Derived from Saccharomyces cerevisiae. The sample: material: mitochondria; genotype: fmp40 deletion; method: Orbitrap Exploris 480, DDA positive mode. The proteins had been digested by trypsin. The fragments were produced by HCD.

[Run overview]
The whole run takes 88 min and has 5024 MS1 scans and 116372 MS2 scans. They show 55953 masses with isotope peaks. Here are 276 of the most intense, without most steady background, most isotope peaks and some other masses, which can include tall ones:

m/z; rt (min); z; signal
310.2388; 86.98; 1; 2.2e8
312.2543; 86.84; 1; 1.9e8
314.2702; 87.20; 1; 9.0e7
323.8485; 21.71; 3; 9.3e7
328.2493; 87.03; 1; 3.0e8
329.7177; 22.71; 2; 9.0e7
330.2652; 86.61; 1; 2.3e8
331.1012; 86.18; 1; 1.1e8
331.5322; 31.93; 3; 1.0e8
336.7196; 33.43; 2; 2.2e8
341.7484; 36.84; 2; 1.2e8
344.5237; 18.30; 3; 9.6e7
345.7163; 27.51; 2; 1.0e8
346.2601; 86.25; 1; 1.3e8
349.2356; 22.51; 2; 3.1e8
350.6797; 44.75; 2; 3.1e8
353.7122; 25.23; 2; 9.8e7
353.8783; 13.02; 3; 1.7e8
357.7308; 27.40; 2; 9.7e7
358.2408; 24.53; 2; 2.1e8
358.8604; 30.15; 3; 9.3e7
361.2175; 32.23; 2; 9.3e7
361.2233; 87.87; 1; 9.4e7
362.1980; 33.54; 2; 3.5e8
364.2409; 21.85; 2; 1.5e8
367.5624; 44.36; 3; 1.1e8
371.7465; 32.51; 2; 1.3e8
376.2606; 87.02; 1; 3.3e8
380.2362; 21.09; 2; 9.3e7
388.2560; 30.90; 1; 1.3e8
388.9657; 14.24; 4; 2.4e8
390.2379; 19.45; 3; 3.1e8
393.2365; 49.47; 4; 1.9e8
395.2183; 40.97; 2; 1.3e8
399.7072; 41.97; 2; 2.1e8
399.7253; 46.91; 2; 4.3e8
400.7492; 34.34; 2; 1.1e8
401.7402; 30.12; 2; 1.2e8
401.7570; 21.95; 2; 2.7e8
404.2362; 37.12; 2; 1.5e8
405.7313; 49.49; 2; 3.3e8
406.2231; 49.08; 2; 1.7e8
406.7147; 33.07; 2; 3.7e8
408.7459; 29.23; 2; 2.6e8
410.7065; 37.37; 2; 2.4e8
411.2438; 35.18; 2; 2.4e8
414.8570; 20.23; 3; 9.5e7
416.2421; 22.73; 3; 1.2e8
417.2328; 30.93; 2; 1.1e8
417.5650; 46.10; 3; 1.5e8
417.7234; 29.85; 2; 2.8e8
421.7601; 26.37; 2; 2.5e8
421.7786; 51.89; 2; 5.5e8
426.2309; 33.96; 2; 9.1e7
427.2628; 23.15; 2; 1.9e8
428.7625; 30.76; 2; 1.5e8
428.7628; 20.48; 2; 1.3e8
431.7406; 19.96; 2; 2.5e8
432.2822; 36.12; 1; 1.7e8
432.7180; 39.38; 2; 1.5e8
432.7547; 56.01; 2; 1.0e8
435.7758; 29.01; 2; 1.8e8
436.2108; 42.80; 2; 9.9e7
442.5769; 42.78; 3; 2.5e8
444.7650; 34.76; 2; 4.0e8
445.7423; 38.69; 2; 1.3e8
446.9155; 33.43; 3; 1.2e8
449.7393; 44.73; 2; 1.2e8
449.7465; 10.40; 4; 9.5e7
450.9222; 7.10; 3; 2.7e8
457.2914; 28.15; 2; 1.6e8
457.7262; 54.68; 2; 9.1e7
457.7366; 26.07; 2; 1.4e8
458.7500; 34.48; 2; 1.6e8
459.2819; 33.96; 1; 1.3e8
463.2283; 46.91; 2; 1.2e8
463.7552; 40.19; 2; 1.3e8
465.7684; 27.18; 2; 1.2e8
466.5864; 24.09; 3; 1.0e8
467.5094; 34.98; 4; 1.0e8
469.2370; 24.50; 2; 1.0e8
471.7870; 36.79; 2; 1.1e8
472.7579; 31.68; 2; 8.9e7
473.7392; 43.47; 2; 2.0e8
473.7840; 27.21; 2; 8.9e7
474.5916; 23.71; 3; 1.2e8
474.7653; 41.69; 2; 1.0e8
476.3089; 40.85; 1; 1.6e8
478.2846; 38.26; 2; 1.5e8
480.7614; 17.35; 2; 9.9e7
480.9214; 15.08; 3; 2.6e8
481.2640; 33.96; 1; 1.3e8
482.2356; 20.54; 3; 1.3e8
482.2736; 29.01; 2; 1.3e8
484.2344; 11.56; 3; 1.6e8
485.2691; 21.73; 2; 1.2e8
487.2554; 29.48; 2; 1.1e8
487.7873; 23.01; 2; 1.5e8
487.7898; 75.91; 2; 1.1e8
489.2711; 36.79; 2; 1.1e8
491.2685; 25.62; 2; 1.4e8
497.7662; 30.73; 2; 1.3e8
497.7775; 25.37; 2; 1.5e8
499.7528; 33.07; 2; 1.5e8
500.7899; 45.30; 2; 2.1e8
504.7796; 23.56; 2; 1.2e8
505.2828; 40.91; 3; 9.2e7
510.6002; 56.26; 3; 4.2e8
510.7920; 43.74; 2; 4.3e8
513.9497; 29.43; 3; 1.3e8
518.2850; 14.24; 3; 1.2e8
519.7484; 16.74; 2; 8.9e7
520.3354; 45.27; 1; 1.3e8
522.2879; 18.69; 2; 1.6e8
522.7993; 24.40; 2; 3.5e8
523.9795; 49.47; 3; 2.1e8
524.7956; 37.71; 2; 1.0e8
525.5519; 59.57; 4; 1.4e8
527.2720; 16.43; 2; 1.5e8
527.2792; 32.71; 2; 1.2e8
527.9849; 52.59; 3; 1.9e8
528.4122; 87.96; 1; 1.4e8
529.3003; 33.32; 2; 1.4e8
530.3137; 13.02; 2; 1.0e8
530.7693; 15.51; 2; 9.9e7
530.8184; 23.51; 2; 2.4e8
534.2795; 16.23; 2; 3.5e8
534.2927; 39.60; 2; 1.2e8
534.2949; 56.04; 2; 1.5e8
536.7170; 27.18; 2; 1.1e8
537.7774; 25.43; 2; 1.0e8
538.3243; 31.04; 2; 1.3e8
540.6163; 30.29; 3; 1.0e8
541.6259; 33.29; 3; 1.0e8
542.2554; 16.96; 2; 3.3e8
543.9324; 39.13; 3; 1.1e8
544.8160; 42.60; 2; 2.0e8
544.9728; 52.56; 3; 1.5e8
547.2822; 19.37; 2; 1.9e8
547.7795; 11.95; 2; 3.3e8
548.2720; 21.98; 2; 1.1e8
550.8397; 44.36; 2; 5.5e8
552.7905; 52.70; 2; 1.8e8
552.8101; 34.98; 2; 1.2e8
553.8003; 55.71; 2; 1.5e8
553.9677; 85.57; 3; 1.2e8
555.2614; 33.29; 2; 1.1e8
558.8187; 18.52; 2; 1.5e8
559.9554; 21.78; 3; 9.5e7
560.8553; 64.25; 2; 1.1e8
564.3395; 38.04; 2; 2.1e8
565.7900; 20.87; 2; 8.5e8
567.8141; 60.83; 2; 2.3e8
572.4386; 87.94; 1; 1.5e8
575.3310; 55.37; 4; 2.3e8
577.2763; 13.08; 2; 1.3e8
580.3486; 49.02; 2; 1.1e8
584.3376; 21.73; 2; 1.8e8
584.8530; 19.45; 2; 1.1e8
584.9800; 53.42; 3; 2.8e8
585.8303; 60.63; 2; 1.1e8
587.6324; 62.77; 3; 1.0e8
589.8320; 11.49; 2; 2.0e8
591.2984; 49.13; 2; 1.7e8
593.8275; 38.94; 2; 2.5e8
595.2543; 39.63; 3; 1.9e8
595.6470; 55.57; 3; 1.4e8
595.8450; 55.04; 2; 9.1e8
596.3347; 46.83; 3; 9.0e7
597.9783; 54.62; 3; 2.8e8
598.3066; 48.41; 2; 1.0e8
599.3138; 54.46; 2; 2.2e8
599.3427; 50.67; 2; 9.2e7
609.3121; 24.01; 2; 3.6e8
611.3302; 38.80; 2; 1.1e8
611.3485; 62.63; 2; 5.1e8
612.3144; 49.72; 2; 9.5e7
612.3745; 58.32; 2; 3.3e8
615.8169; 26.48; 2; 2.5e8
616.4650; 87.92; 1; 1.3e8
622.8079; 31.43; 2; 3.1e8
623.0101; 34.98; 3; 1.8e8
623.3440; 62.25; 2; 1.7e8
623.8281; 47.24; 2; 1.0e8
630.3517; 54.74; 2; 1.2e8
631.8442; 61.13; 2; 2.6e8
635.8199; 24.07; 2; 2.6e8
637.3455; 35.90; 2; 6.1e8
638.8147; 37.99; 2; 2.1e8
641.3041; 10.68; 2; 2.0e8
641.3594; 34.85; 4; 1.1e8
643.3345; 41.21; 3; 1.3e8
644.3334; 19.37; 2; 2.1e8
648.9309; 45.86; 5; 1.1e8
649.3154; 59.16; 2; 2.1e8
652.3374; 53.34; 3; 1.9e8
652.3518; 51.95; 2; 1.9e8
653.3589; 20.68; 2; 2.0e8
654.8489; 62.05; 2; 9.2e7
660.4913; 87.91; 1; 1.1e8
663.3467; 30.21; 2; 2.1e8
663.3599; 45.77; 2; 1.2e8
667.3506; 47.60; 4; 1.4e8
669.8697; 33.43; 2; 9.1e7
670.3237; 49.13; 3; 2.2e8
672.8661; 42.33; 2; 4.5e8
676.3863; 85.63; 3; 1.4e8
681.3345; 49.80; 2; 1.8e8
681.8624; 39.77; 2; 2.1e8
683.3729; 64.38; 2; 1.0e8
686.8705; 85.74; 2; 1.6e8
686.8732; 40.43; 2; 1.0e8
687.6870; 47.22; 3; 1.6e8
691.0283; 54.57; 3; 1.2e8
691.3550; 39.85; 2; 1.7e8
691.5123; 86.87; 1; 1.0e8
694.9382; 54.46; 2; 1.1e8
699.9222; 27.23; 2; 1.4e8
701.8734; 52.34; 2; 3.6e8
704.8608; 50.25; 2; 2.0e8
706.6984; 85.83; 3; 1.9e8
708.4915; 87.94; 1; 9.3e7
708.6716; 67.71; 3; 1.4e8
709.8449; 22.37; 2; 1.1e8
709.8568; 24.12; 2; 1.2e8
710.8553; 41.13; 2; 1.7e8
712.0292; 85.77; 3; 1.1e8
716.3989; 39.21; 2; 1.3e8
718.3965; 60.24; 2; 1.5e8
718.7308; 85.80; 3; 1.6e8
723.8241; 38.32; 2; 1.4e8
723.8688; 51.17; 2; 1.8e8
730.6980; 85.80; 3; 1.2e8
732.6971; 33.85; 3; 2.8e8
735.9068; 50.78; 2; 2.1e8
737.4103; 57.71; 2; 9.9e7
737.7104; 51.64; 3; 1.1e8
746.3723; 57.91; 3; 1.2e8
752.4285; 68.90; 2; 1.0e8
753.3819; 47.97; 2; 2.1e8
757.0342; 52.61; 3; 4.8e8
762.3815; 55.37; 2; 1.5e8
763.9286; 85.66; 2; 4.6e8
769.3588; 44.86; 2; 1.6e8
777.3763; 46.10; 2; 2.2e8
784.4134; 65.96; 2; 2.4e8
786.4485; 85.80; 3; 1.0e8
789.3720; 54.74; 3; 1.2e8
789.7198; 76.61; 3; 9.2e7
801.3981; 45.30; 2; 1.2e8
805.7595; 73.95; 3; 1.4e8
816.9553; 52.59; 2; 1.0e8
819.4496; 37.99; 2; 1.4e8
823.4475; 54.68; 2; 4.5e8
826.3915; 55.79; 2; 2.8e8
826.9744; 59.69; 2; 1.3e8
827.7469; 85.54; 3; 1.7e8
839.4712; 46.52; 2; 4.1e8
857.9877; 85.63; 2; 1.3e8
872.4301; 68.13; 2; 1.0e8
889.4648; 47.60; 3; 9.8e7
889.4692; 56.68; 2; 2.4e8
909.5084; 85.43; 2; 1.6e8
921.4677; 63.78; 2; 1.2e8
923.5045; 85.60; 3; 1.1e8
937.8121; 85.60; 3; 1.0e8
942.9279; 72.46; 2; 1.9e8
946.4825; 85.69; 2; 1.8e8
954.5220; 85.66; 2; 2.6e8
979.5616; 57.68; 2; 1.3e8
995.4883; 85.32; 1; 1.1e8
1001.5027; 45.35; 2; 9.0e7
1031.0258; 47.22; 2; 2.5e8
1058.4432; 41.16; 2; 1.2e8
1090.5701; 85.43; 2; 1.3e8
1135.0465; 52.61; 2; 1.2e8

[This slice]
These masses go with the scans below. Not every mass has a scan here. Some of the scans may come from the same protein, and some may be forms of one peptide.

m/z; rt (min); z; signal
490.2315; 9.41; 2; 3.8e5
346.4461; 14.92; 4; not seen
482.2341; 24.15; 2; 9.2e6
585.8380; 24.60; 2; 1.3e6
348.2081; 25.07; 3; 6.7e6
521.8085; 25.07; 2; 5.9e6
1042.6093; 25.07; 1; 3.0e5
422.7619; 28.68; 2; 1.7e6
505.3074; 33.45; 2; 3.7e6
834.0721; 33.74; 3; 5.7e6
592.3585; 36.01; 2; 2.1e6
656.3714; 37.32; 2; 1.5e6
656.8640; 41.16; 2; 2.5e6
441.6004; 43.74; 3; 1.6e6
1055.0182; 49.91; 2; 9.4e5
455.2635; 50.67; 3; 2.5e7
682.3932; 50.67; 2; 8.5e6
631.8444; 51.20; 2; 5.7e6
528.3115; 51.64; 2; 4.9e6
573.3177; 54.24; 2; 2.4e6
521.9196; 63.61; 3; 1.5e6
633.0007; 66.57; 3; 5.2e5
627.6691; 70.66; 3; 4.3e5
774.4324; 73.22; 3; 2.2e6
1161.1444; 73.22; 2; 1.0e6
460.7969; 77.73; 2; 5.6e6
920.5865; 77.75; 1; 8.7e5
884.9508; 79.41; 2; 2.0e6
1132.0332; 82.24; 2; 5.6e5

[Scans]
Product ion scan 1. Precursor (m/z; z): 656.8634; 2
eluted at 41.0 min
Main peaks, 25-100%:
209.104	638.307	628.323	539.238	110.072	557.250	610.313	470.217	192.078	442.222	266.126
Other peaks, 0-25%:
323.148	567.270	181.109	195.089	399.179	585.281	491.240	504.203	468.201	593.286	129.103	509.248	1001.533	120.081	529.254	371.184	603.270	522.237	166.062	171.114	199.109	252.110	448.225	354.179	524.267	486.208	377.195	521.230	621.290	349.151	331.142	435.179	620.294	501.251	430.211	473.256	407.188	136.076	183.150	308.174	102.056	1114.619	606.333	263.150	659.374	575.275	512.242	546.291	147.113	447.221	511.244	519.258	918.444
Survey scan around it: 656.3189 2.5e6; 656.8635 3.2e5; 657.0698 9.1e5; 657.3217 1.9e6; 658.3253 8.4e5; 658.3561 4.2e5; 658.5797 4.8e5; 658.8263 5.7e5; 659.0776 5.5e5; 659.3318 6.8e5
Peak annotations:
  147.113 y1
  447.221 y4
  546.291 y5
  659.374 y6
  1001.533 y10
  1114.619 y11
  606.333 y12 2+
  199.109 b2
  129.103 y1-H2O
  171.114 a2
Peptide matches:
#1 TPLGN(deam)GIIVDNAK, probability 0.80
#2 other, probability 0.20
From: Protein ATP12, mitochondrial (ATP12, P22135), if the peptide is right

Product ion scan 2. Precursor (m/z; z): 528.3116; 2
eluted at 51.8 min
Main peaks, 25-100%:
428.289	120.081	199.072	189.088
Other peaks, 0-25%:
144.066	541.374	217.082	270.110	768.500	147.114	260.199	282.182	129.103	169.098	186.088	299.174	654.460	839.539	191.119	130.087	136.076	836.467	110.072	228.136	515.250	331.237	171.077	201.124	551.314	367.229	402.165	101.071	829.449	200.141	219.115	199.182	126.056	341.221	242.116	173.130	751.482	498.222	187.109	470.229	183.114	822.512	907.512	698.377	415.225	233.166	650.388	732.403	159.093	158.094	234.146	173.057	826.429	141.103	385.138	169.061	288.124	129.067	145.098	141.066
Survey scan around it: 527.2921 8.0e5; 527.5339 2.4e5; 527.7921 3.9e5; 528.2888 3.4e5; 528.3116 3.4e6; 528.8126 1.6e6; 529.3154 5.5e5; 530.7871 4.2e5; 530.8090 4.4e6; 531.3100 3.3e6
Peak annotations:
  147.114 y1
  260.199 y2
  331.237 y3
  428.289 y4
  541.374 y5
  654.460 y6
  768.500 y7
  839.539 y8
  217.082 b2
  288.124 b3
  402.165 b4
  515.250 b5
  129.103 y1-H2O
  130.087 y1-NH3
  751.482 y7-NH3
  822.512 y8-NH3
  199.072 b2-H2O
  270.110 b3-H2O
  385.138 b4-NH3
  498.222 b5-NH3
  189.088 a2
  141.103 internal-PA-CO
  158.094 internal-AN-CO
  169.098 internal-PA
  186.088 internal-AN
  200.141 internal-NL-CO
  228.136 internal-NL
  282.182 internal-IPA
  299.174 internal-ANL
  341.221 internal-NLI
Peptide matches:
#1 DTANLIPALK, probability 0.99
From: Protein ATP12, mitochondrial (ATP12, P22135)

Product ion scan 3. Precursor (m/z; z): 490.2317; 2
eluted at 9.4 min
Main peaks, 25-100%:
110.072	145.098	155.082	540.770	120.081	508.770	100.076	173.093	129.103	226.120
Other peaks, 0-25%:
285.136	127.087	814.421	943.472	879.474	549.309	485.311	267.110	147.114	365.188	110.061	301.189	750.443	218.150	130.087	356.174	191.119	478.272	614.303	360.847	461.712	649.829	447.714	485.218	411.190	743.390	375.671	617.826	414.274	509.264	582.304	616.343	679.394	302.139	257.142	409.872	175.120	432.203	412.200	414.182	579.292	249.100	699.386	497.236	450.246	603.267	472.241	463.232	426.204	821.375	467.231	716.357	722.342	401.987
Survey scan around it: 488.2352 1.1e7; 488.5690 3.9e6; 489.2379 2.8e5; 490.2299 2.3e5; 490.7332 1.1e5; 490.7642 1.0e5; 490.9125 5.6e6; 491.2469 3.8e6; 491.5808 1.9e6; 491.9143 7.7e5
Peak annotations:
  175.120 y1
  616.343 y5
Peptide matches:
#1 TDM(ox)DNIVR, probability 0.90
From: Protein ATP12, mitochondrial (ATP12, P22135)
Probable co-eluting peptide: ATAFHEAGHAIM(ox)AK, charge 3, m/z 490.91; its peaks: y1 147.114, b2 173.093, y2 218.150, y3 365.188, y4 478.272, y5 549.309, y7 743.390, y8 814.421, y9 943.472

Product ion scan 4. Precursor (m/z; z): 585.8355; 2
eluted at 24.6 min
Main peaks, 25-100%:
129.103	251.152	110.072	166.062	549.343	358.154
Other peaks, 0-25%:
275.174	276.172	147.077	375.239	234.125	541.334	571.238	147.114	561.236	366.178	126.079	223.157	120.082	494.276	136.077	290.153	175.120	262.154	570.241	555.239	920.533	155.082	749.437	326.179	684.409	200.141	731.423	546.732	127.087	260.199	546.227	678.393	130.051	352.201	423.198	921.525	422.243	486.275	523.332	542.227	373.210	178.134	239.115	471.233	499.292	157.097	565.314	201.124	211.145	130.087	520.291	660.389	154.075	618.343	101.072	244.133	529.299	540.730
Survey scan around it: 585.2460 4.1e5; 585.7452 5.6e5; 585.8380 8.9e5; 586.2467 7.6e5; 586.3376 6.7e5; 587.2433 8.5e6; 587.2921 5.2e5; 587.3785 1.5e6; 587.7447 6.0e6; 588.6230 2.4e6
Peak annotations:
  147.077 y1
  275.174 y2
  422.243 y3
  920.533 y9
  529.299 y10 2+
  251.152 b2
  352.201 b3
  494.276 b5
  678.393 b7
  749.437 b8
  130.051 y1-NH3
  520.291 y10-H2O 2+
  660.389 b7-H2O
  731.423 b8-H2O
  223.157 a2
  244.133 internal-TAA
  290.153 internal-AAF
  101.072 immonium Q
  110.072 immonium H
  120.082 immonium F
Peptide matches:
#1 IHTAAIAAFKQ, probability 0.99
From: Protein ATP12, mitochondrial (ATP12, P22135)

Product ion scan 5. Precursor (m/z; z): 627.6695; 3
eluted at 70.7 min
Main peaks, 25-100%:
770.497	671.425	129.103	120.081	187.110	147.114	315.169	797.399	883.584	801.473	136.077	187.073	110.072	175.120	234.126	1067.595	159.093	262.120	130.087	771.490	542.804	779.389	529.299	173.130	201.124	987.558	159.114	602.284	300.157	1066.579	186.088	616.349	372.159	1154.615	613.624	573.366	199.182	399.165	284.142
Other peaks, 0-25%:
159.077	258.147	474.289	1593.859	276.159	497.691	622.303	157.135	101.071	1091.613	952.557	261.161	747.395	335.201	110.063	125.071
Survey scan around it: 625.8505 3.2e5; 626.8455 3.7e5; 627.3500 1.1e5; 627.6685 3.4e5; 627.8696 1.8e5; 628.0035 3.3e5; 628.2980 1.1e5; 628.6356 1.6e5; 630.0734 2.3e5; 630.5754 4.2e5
Peak annotations:
  147.114 y1
  276.159 y2
  573.366 y5
  801.473 y7
  987.558 y8
  542.804 y9 2+
  797.399 b7
  129.103 y1-H2O
  130.087 y1-NH3
  258.147 y2-H2O
  1066.579 y9-H2O
  1067.595 y9-NH3
  1154.615 y10-NH3
  779.389 b7-H2O
  300.157 internal-DLA
  136.077 immonium Y
  159.093 immonium W
Peptide matches:
#1 KYMSSLSPWDLAILEK, probability 0.90
From: Protein ATP12, mitochondrial (ATP12, P22135)

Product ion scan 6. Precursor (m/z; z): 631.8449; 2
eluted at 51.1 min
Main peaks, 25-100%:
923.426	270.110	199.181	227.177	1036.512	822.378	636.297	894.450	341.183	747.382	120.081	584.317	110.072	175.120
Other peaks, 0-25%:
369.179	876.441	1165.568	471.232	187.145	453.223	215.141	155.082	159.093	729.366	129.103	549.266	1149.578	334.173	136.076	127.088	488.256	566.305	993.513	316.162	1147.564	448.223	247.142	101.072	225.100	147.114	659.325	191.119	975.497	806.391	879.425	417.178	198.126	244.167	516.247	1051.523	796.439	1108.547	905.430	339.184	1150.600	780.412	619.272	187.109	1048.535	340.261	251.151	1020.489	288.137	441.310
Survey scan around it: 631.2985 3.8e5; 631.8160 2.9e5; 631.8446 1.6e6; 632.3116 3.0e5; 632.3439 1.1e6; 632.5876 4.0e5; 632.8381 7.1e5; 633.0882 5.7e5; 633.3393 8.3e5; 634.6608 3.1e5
Peak annotations:
  175.120 y1
  549.266 y5
  636.297 y6
  822.378 y7
  923.426 y8
  1036.512 y9
  227.177 b2
  340.261 b3
  441.310 b4
  619.272 y6-NH3
  199.181 a2
  187.145 internal-IT-CO
  215.141 internal-IT
  288.137 internal-TW
  488.256 internal-ITWS
  159.093 immonium W
Peptide matches:
#1 ILITWSTGTDR, probability 0.99
From: Altered inheritance of mitochondria protein 23, mitochondrial (AIM23, P47015)

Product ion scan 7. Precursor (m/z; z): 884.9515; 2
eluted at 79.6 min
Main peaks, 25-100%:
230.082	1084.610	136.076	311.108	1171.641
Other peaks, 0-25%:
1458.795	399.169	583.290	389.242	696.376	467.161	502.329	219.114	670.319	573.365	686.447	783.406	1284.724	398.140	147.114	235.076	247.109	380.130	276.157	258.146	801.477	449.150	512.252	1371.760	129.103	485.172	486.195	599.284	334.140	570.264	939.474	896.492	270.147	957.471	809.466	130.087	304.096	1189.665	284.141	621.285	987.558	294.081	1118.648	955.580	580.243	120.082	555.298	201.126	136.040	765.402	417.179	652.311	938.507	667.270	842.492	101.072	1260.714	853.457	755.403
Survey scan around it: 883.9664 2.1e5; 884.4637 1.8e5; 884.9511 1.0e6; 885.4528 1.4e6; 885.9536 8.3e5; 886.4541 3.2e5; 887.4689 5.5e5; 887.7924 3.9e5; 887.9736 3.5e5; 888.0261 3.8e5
Against scan 5, the neutral mass is about 112.10 Da lighter. The peaks in common include that scan's y1, y2, y5, y7 and y8.
Peak annotations:
  147.114 y1
  276.157 y2
  389.242 y3
  502.329 y4
  573.365 y5
  686.447 y6
  801.477 y7
  987.558 y8
  1084.610 y9
  1171.641 y10
  1284.724 y11
  1371.760 y12
  1458.795 y13
  311.108 b2
  398.140 b3
  485.172 b4
  129.103 y1-H2O
  130.087 y1-NH3
  258.146 y2-H2O
  247.109 b2-CH4SO
  334.140 b3-CH4SO
  380.130 b3-H2O
  467.161 b4-H2O
  580.243 b5-H2O
  201.126 internal-SL
  235.076 internal-M(ox)S
  284.141 internal-PW
  399.169 internal-PWD
  512.252 internal-PWDL
  583.290 internal-PWDLA
  696.376 internal-PWDLAI
  136.076 immonium Y
Peptide matches:
#1 YM(ox)SSLSPWDLAILEK, probability 0.99
From: Protein ATP12, mitochondrial (ATP12, P22135)

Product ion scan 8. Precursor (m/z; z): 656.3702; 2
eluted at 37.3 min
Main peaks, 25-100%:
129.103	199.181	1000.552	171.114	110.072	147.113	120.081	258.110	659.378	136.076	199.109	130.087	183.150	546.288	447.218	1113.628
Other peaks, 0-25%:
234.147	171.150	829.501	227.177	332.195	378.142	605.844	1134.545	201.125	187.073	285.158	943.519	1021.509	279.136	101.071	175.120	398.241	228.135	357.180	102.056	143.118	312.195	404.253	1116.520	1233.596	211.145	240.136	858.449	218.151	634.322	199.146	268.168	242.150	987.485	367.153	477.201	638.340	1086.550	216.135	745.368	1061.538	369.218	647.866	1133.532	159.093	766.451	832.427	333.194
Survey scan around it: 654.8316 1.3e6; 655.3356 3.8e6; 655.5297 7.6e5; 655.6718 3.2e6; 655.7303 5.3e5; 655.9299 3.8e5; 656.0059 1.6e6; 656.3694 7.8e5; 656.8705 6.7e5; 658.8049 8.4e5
Peak annotations:
  147.113 y1
  218.151 y2
  332.195 y3
  447.218 y4
  546.288 y5
  659.378 y6
  943.519 y9
  1000.552 y10
  1113.628 y11
  605.844 y12 2+
  199.109 b2
  312.195 b3
  369.218 b4
  766.451 b8
  129.103 y1-H2O
  130.087 y1-NH3
  201.125 y2-NH3
  171.114 a2
  647.866 p-NH3 2+
  268.168 internal-PLG
  285.158 internal-LGN
  398.241 internal-NGII
Peptide matches:
#1 TPLGNGIIVDNAK, probability 0.99
From: Protein ATP12, mitochondrial (ATP12, P22135)

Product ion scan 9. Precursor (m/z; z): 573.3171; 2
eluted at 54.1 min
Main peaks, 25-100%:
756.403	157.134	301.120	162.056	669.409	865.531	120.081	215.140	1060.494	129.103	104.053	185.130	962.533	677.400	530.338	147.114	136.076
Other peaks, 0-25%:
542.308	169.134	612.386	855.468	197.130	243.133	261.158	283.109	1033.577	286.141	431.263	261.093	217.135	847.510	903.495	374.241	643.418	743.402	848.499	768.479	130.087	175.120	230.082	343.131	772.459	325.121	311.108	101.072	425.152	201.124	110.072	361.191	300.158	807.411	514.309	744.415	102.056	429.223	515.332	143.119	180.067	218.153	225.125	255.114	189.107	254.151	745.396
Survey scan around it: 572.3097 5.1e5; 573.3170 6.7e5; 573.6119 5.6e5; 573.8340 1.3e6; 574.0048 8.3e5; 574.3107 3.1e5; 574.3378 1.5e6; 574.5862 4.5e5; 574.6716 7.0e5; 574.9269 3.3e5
Peak annotations:
  147.114 y1
  261.158 y2
  374.241 y3
  530.338 y5
  643.418 y6
  772.459 y7
  903.495 y8
  243.133 b2
  129.103 y1-H2O
  130.087 y1-NH3
  225.125 b2-H2O
  102.056 a1
  215.140 a2
  104.053 immonium M
Peptide matches:
#1 ELMELGVLNK, probability 0.99
From: Altered inheritance of mitochondria protein 23, mitochondrial (AIM23, P47015)

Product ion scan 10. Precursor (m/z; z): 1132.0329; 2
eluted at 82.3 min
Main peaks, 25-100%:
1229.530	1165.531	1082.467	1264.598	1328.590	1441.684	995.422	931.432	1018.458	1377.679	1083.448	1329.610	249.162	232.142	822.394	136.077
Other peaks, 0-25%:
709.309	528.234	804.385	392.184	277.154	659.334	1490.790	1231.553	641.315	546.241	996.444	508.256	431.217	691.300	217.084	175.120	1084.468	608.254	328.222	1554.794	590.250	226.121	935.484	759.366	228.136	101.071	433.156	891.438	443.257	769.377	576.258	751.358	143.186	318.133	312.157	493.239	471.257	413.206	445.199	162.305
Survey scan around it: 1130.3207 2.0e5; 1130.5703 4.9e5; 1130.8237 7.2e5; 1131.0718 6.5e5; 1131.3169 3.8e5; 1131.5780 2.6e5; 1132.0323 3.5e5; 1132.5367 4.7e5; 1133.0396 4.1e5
Peak annotations:
  175.120 y1
  232.142 y2
  508.256 y4
  995.422 y8
  1082.467 y9
  1229.530 y10
  1328.590 y11
  1441.684 y12
  1554.794 y13
  277.154 b2
  392.184 b3
  493.239 b4
  608.254 b5
  709.309 b6
  822.394 b7
  935.484 b8
  931.432 y8-CH4SO
  1018.458 y9-CH4SO
  1165.531 y10-CH4SO
  1264.598 y11-CH4SO
  1377.679 y12-CH4SO
  769.377 y13-NH3 2+
  590.250 b5-H2O
  691.300 b6-H2O
  804.385 b7-H2O
  249.162 a2
  217.084 internal-DT
  318.133 internal-TDT
  431.217 internal-TDTL
  433.156 internal-DTDT
  136.077 immonium Y
Peptide matches:
#1 YLDTDTLLVFSPM(ox)NEFEGR, probability 0.90
From: Protein ATP12, mitochondrial (ATP12, P22135)

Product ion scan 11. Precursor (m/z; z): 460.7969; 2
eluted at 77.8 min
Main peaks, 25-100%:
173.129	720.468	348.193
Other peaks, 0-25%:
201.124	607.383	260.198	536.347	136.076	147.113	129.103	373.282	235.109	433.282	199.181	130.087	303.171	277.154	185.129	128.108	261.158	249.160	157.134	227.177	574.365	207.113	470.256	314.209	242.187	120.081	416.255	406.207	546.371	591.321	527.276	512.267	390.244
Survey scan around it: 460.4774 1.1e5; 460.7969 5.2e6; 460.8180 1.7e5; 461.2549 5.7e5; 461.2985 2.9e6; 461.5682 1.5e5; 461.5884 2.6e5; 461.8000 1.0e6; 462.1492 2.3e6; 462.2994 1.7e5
Peak annotations:
  147.113 y1
  260.198 y2
  373.282 y3
  536.347 y4
  607.383 y5
  720.468 y6
  201.124 b2
  314.209 b3
  129.103 y1-H2O
  130.087 y1-NH3
  242.187 y2-H2O
  173.129 a2
  157.134 internal-LA-CO
  185.129 internal-LA
  199.181 internal-LL-CO
  207.113 internal-AY-CO
  227.177 internal-LL
  235.109 internal-AY
  249.160 internal-YL-CO
  277.154 internal-YL
  348.193 internal-LAY
  390.244 internal-YLL
  136.076 immonium Y
Peptide matches:
#1 SLLAYLLK, probability 0.99
From: Protein ATP12, mitochondrial (ATP12, P22135)

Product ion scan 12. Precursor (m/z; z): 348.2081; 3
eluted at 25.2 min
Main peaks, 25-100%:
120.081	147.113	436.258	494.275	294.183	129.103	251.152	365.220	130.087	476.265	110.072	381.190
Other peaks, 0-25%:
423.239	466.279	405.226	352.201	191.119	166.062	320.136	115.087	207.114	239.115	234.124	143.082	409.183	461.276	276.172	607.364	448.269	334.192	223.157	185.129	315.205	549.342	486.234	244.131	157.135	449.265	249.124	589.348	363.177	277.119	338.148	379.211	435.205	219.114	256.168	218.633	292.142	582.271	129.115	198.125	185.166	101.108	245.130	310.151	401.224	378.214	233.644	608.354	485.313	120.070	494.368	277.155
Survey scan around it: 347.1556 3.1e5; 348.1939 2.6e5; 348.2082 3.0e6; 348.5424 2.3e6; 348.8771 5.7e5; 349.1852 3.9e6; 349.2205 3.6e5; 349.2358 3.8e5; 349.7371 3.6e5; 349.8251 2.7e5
Relative to scan 4, this peptide measures about 128.05 Da lighter. Recurring here: scan 4's b2, b3 and b5. Moved by the same mass: that scan's y3 to 294.183 (y2 here).
Peak annotations:
  147.113 y1
  294.183 y2
  365.220 y3
  436.258 y4
  218.633 y4 2+
  549.342 y5
  251.152 b2
  352.201 b3
  423.239 b4
  494.275 b5
  607.364 b6
  129.103 y1-H2O
  130.087 y1-NH3
  276.172 y2-H2O
  277.155 y2-NH3
  334.192 b3-H2O
  405.226 b4-H2O
  476.265 b5-H2O
  589.348 b6-H2O
  223.157 a2
  466.279 a5
  115.087 internal-AA-CO
  143.082 internal-AA
  157.135 internal-AI-CO
  185.129 internal-AI
  191.119 internal-AF-CO
  219.114 internal-AF
  239.115 internal-HT
  244.131 internal-TAA
  256.168 internal-AAI
  292.142 internal-HTA-H2O
  310.151 internal-HTA
  381.190 internal-HTAA
  101.108 immonium K
  110.072 immonium H
  120.081 immonium F
Peptide matches:
#1 IHTAAIAAFK, probability 0.99
From: Protein ATP12, mitochondrial (ATP12, P22135)

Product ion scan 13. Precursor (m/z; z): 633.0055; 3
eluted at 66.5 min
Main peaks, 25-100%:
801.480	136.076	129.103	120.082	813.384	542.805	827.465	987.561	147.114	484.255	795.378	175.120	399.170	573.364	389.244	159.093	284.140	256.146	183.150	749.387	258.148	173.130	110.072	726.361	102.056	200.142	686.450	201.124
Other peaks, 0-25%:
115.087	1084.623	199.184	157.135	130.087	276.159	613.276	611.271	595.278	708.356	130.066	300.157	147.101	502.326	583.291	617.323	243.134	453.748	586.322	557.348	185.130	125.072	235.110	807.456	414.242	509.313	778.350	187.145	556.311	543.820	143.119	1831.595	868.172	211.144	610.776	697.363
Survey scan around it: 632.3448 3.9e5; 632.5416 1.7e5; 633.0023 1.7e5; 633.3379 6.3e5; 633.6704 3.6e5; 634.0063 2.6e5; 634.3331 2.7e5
Compared with scan 5, the neutral mass is about 16.01 Da heavier. The peaks in common include scan 5's y1, y2, y5, y7, y8 and y9 2+.
Peak annotations:
  147.114 y1
  276.159 y2
  389.244 y3
  502.326 y4
  573.364 y5
  686.450 y6
  801.480 y7
  987.561 y8
  1084.623 y9
  542.805 y9 2+
  586.322 y10 2+
  613.276 b5
  726.361 b6
  813.384 b7
  129.103 y1-H2O
  130.087 y1-NH3
  258.148 y2-H2O
  130.066 y2-NH3 2+
  708.356 b6-H2O
  749.387 b7-CH4SO
  795.378 b7-H2O
  157.135 internal-LA-CO
  173.130 internal-SL-CO
  185.130 internal-LA
  201.124 internal-SL
  243.134 internal-LE
  256.146 internal-PW-CO
  284.140 internal-PW
  300.157 internal-DLA
  399.170 internal-PWD
  583.291 internal-PWDLA
  102.056 immonium E
  136.076 immonium Y
  159.093 immonium W
Peptide matches:
#1 KYM(ox)SSLSPWDLAILEK, probability 0.90
From: Protein ATP12, mitochondrial (ATP12, P22135)

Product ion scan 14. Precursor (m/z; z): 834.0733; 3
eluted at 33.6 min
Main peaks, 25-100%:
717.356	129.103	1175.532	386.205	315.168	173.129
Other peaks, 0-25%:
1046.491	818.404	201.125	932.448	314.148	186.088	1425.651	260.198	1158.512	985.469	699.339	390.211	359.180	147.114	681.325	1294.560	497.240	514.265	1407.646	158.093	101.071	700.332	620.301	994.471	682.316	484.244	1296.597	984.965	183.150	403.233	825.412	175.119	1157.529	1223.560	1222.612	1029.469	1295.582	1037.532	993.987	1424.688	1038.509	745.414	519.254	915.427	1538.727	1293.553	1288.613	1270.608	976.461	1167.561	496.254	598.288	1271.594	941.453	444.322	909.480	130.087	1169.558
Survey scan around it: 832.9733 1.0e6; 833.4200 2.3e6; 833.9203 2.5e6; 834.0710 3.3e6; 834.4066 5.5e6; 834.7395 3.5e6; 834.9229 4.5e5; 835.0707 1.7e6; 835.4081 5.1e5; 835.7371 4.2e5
Peak annotations:
  175.119 y1
  390.211 y3
  519.254 y4
  620.301 y5
  717.356 y6
  359.180 y6 2+
  818.404 y7
  932.448 y8
  1046.491 y9
  1175.532 y10
  1288.613 y11
  201.125 b2
  315.168 b3
  386.205 b4
  514.265 b5
  158.093 y1-NH3
  699.339 y6-H2O
  700.332 y6-NH3
  915.427 y8-NH3
  1029.469 y9-NH3
  1157.529 y10-H2O
  1158.512 y10-NH3
  1270.608 y11-H2O
  1271.594 y11-NH3
  984.965 y18-H2O 2+
  985.469 y18-NH3 2+
  496.254 b5-H2O
  497.240 b5-NH3
  173.129 a2
  186.088 internal-NA
  314.148 internal-NAQ
  484.244 internal-PLGTD
  598.288 internal-PLGTDN
  101.071 immonium Q
Peptide matches:
#1 SLNAQPLGTDNTIENNTPTETNR, probability 0.99
From: Protein ATP12, mitochondrial (ATP12, P22135)

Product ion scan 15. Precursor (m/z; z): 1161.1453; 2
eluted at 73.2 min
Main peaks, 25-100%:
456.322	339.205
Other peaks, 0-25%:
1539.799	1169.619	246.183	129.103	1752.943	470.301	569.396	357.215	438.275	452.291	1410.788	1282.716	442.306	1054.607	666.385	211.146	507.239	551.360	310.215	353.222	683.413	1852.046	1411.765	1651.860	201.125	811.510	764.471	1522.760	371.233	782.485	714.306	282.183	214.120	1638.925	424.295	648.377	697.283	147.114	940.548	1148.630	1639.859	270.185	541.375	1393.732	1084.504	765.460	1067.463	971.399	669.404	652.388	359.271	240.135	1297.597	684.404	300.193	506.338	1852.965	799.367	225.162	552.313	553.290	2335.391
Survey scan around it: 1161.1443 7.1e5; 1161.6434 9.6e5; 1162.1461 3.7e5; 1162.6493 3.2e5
Peak annotations:
  147.114 y1
  246.183 y2
  359.271 y3
  456.322 y4
  569.396 y5
  811.510 y7
  940.548 y8
  1054.607 y9
  1169.619 y10
  1282.716 y11
  1410.788 y12
  1539.799 y13
  1752.943 y15
  270.185 b3
  357.215 b4
  470.301 b5
  683.413 b7
  782.485 b8
  1393.732 y12-NH3
  1522.760 y13-NH3
  339.205 b4-H2O
  452.291 b5-H2O
  551.360 b6-H2O
  666.385 b7-NH3
  764.471 b8-H2O
  765.460 b8-NH3
  129.103 a2
  442.306 a5
  201.125 internal-LS
  211.146 internal-IP
  214.120 internal-VN
  282.183 internal-SIV-H2O
  300.193 internal-SIV
  310.215 internal-PLV
  371.233 internal-GLSI
Peptide matches:
#1 VGLSIVNVEQIDNENQIPLVK, probability 0.99
From: Altered inheritance of mitochondria protein 23, mitochondrial (AIM23, P47015)

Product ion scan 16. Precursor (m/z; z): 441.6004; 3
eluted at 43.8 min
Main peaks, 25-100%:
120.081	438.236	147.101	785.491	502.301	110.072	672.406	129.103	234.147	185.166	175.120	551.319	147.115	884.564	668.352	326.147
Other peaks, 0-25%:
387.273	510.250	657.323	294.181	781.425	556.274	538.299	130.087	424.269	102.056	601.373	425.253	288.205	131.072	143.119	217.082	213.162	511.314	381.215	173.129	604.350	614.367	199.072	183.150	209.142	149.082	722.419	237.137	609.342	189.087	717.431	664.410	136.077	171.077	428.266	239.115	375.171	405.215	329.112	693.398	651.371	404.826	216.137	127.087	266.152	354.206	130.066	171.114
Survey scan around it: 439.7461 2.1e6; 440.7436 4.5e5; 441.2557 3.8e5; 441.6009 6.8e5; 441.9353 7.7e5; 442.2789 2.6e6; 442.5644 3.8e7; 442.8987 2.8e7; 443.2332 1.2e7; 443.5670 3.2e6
Peak annotations:
  175.120 y1
  288.205 y2
  387.273 y3
  502.301 y4
  601.373 y5
  672.406 y6
  785.491 y7
  884.564 y8
  511.314 y9 2+
  538.299 b5
  722.419 b7
  173.129 a2
  326.147 internal-STH
  110.072 immonium H
Peptide matches:
#1 ISTHVIAVDVLR, probability 0.99
From: Protein UPS3, mitochondrial (UPS3, Q04006) (or a close relative)

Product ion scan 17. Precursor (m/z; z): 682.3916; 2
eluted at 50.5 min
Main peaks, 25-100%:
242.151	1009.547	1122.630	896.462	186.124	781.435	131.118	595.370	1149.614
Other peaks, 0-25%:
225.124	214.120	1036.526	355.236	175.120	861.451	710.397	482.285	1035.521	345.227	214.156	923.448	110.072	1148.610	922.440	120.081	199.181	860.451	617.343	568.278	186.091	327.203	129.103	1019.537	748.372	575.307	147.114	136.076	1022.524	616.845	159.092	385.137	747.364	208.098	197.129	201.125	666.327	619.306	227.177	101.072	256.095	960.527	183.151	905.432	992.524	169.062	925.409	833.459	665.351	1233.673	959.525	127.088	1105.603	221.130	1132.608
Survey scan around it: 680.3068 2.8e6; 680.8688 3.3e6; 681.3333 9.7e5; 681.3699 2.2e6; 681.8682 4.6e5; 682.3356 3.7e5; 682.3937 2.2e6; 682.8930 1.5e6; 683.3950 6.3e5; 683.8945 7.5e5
Peak annotations:
  175.120 y1
  345.227 y3
  482.285 y4
  595.370 y5
  710.397 y6
  781.435 y7
  896.462 y8
  1009.547 y9
  1122.630 y10
  242.151 b2
  355.236 b3
  992.524 y9-NH3
  1105.603 y10-NH3
  1233.673 y11-NH3
  616.845 y11-H2O 2+
  225.124 b2-NH3
  214.156 a2
  199.181 internal-IL-CO
  227.177 internal-IL
  101.072 immonium Q
  110.072 immonium H
  617.343 y11-H2O 2+ isotope
Peptide matches:
#1 LQILDADIHGLR, probability 0.99
From: Protein ATP12, mitochondrial (ATP12, P22135)
Probable co-eluting peptide: DGTEVLQSIEDR, charge 2, m/z 681.33; its peaks: y5 619.306, y6 747.364, y7 860.451, y8 959.525

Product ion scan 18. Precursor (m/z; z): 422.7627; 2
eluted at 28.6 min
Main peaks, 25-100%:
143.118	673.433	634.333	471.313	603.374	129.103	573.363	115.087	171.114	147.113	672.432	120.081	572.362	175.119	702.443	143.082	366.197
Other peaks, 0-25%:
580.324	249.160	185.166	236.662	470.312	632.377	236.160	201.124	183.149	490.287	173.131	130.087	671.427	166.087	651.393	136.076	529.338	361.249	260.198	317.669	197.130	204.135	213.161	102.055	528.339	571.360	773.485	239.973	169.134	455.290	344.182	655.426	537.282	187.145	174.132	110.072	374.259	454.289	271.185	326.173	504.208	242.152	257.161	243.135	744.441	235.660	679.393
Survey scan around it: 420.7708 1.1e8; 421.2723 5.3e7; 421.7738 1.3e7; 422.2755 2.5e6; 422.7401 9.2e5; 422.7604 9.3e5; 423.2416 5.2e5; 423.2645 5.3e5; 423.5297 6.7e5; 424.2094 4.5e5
Peak annotations:
  147.113 y1
  260.198 y2
  361.249 y3
  490.287 y4
  603.374 y5
  702.443 y6
  773.485 y7
  143.082 b2
  242.152 b3
  129.103 y1-H2O
  130.087 y1-NH3
  115.087 a2
  326.173 internal-LET-H2O
  344.182 internal-LET
  102.055 immonium E
Peptide matches:
#1 AAVLETLK, probability 0.99
From: Altered inheritance of mitochondria protein 23, mitochondrial (AIM23, P47015)

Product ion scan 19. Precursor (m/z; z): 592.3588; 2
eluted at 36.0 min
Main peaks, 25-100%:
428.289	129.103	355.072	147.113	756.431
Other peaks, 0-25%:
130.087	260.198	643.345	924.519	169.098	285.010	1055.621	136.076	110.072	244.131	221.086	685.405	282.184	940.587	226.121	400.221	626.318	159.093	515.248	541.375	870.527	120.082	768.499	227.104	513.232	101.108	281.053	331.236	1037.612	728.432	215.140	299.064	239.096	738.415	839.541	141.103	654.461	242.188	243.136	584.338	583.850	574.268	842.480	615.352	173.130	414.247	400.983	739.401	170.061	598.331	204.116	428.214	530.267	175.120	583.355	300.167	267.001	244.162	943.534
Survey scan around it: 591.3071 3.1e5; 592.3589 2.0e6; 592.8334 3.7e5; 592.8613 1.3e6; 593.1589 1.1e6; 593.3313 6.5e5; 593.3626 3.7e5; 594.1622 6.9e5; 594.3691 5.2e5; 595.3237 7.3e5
Against scan 2, the neutral mass is about 128.09 Da heavier. Shared peaks include scan 2's y1, y2, y3, y4, y5, y6, y7 and y8. Shifted by that mass: that scan's b5 to 643.345 (b6 here).
Peak annotations:
  147.113 y1
  260.198 y2
  331.236 y3
  428.289 y4
  541.375 y5
  654.461 y6
  768.499 y7
  839.541 y8
  940.587 y9
  1055.621 y10
  244.131 b2
  643.345 b6
  756.431 b7
  924.519 b9
  1037.612 b10
  129.103 y1-H2O
  130.087 y1-NH3
  242.188 y2-H2O
  226.121 b2-H2O
  227.104 b2-NH3
  513.232 b5-NH3
  626.318 b6-NH3
  738.415 b7-H2O
  739.401 b7-NH3
  101.108 a1
  615.352 a6
  728.432 a7
  583.355 p-H2O 2+
  583.850 p-NH3 2+
  141.103 internal-PA-CO
  169.098 internal-PA
  282.184 internal-IPA
  400.221 internal-TANL
Peptide matches:
#1 KDTANLIPALK, probability 0.99
From: Protein ATP12, mitochondrial (ATP12, P22135)

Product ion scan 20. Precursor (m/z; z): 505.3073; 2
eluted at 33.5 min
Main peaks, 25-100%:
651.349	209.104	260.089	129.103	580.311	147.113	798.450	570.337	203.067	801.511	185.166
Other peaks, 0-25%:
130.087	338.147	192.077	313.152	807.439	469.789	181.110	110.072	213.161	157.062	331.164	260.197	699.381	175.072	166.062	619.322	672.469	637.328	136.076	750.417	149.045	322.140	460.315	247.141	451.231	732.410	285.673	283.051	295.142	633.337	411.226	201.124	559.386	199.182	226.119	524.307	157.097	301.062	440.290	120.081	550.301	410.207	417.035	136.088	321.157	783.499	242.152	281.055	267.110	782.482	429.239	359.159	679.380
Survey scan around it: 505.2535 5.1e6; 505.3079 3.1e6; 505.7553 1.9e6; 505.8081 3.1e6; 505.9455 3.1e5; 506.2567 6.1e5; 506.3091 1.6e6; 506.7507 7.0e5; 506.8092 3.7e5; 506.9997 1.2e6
Peak annotations:
  147.113 y1
  260.197 y2
  460.315 y4
  559.386 y5
  672.469 y6
  801.511 y7
  469.789 y8 2+
  209.104 b2
  338.147 b3
  451.231 b4
  226.119 b4 2+
  550.301 b5
  637.328 b6
  750.417 b7
  129.103 y1-H2O
  130.087 y1-NH3
  783.499 y7-H2O
  619.322 b6-H2O
  732.410 b7-H2O
  181.110 a2
  429.239 internal-EIVS
  110.072 immonium H
Peptide matches:
#1 AHEIVSLLK, probability 0.99
From: Altered inheritance of mitochondria protein 23, mitochondrial (AIM23, P47015)

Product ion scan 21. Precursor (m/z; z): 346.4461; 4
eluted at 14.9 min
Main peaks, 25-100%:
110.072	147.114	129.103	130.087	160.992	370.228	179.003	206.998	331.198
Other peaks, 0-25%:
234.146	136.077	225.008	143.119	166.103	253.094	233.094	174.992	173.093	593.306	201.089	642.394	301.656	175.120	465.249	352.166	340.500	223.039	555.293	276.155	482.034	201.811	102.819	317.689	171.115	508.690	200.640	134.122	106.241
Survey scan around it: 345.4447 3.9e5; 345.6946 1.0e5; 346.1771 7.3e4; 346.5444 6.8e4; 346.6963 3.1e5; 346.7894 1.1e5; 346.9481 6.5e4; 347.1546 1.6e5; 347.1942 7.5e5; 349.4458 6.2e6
Peak annotations:
  147.114 y1
  234.146 y2
  331.198 y3
  166.103 y3 2+
  555.293 y5
  317.689 y11 4+
  253.094 b2
  352.166 b3
  465.249 b4
  301.656 b5 2+
  129.103 y1-H2O
  130.087 y1-NH3
  110.072 immonium H
Peptide matches:
#1 DHVIHLLSHPSK, probability 0.99
From: Protein SEY1 (SEY1, Q99287)

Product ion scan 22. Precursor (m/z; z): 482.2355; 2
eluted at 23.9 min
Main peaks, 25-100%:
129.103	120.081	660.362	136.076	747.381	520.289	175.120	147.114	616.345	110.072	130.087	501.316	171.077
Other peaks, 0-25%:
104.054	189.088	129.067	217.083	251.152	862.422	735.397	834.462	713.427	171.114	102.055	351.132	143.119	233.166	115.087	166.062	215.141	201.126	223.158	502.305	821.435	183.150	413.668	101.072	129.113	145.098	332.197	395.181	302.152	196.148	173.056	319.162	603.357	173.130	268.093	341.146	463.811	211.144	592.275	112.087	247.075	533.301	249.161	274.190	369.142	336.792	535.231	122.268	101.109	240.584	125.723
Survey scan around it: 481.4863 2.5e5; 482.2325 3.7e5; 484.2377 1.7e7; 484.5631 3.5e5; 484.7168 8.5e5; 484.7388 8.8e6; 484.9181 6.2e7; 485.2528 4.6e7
Peak annotations:
  175.120 y1
  274.190 y2
  501.316 y4
  616.345 y5
  747.381 y6
  862.422 y7
  217.083 b2
  189.088 a2
  104.054 immonium M
  112.087 immonium R-NH3
  129.113 immonium R
Peptide matches:
#1 TDMDNIVR, probability 0.99
From: Protein ATP12, mitochondrial (ATP12, P22135)

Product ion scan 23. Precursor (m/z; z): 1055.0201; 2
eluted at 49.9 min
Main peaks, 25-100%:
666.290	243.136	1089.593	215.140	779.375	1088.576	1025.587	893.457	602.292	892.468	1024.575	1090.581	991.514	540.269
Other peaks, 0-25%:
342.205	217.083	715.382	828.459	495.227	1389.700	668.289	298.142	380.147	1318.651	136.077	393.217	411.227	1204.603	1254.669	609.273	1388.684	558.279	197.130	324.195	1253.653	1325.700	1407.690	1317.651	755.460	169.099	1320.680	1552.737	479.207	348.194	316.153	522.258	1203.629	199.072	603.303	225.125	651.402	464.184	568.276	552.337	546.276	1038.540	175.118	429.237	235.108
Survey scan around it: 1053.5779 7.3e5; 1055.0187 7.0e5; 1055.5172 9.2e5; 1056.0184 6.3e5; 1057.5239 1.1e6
Peak annotations:
  348.194 y3
  495.227 y4
  609.273 y5
  666.290 y6
  779.375 y7
  892.468 y8
  991.514 y9
  1088.576 y10
  1317.651 y12
  1388.684 y13
  243.136 b2
  342.205 b3
  429.237 b4
  558.279 b5
  602.292 y6-CH4SO
  715.382 y7-CH4SO
  828.459 y8-CH4SO
  1253.653 y12-CH4SO
  225.125 b2-H2O
  324.195 b3-H2O
  411.227 b4-H2O
  540.269 b5-H2O
  215.140 a2
  197.130 internal-PV
  199.072 internal-SE-H2O
  217.083 internal-SE
  235.108 internal-YA
  298.142 internal-VSE-H2O
  316.153 internal-VSE
  380.147 internal-SEY
  136.077 immonium Y
  1318.651 y12 isotope
Peptide matches:
#1 EIVSEYANDPVLLGNM(ox)NSK, probability 0.99
From: Altered inheritance of mitochondria protein 23, mitochondrial (AIM23, P47015)

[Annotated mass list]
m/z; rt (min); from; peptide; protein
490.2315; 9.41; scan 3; TDM(ox)DNIVR; ATP12
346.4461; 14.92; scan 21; DHVIHLLSHPSK; SEY1
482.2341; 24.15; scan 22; TDMDNIVR; ATP12
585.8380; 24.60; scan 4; IHTAAIAAFKQ; ATP12
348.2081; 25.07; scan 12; IHTAAIAAFK; ATP12
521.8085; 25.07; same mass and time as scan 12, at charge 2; IHTAAIAAFK; ATP12
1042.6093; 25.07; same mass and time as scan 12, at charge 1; IHTAAIAAFK; ATP12
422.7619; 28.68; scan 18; AAVLETLK; AIM23
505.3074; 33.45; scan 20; AHEIVSLLK; AIM23
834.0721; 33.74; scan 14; SLNAQPLGTDNTIENNTPTETNR; ATP12
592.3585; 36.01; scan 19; KDTANLIPALK; ATP12
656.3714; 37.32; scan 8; TPLGNGIIVDNAK; ATP12
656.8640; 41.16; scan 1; TPLGN(deam)GIIVDNAK (uncertain); ATP12, if the peptide is right
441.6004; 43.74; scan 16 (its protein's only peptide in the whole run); ISTHVIAVDVLR; UPS3 (or a close relative) (rests on one peptide)
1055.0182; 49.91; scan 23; EIVSEYANDPVLLGNM(ox)NSK; AIM23
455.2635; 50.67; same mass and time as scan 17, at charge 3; LQILDADIHGLR; ATP12
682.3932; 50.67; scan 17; LQILDADIHGLR; ATP12
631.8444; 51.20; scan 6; ILITWSTGTDR; AIM23
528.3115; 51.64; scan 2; DTANLIPALK; ATP12
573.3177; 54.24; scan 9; ELMELGVLNK; AIM23
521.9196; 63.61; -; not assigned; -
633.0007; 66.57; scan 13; KYM(ox)SSLSPWDLAILEK; ATP12
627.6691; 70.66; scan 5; KYMSSLSPWDLAILEK; ATP12
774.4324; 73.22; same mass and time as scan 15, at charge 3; VGLSIVNVEQIDNENQIPLVK; AIM23
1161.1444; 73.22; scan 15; VGLSIVNVEQIDNENQIPLVK; AIM23
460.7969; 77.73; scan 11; SLLAYLLK; ATP12
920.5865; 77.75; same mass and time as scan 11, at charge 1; SLLAYLLK; ATP12
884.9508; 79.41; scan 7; YM(ox)SSLSPWDLAILEK; ATP12
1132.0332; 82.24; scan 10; YLDTDTLLVFSPM(ox)NEFEGR; ATP12

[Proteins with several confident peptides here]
- Scans 2, 3, 4, 5, 7, 8, 10, 11, 12, 13, 14, 17, 19 and 22: 12 peptides of Protein ATP12, mitochondrial (ATP12, P22135). These scans cover residues 24-46, 80-100, 158-176, 207-218, 232-247, 266-284 and 315-325 of its 325 residues. Scan 1 may belong here too.
- Scans 6, 9, 15, 18, 20 and 23: 6 peptides of Altered inheritance of mitochondria protein 23, mitochondrial (AIM23, P47015). These scans cover residues 89-99, 147-167, 189-198, 231-239 and 286-312 of its 356 residues.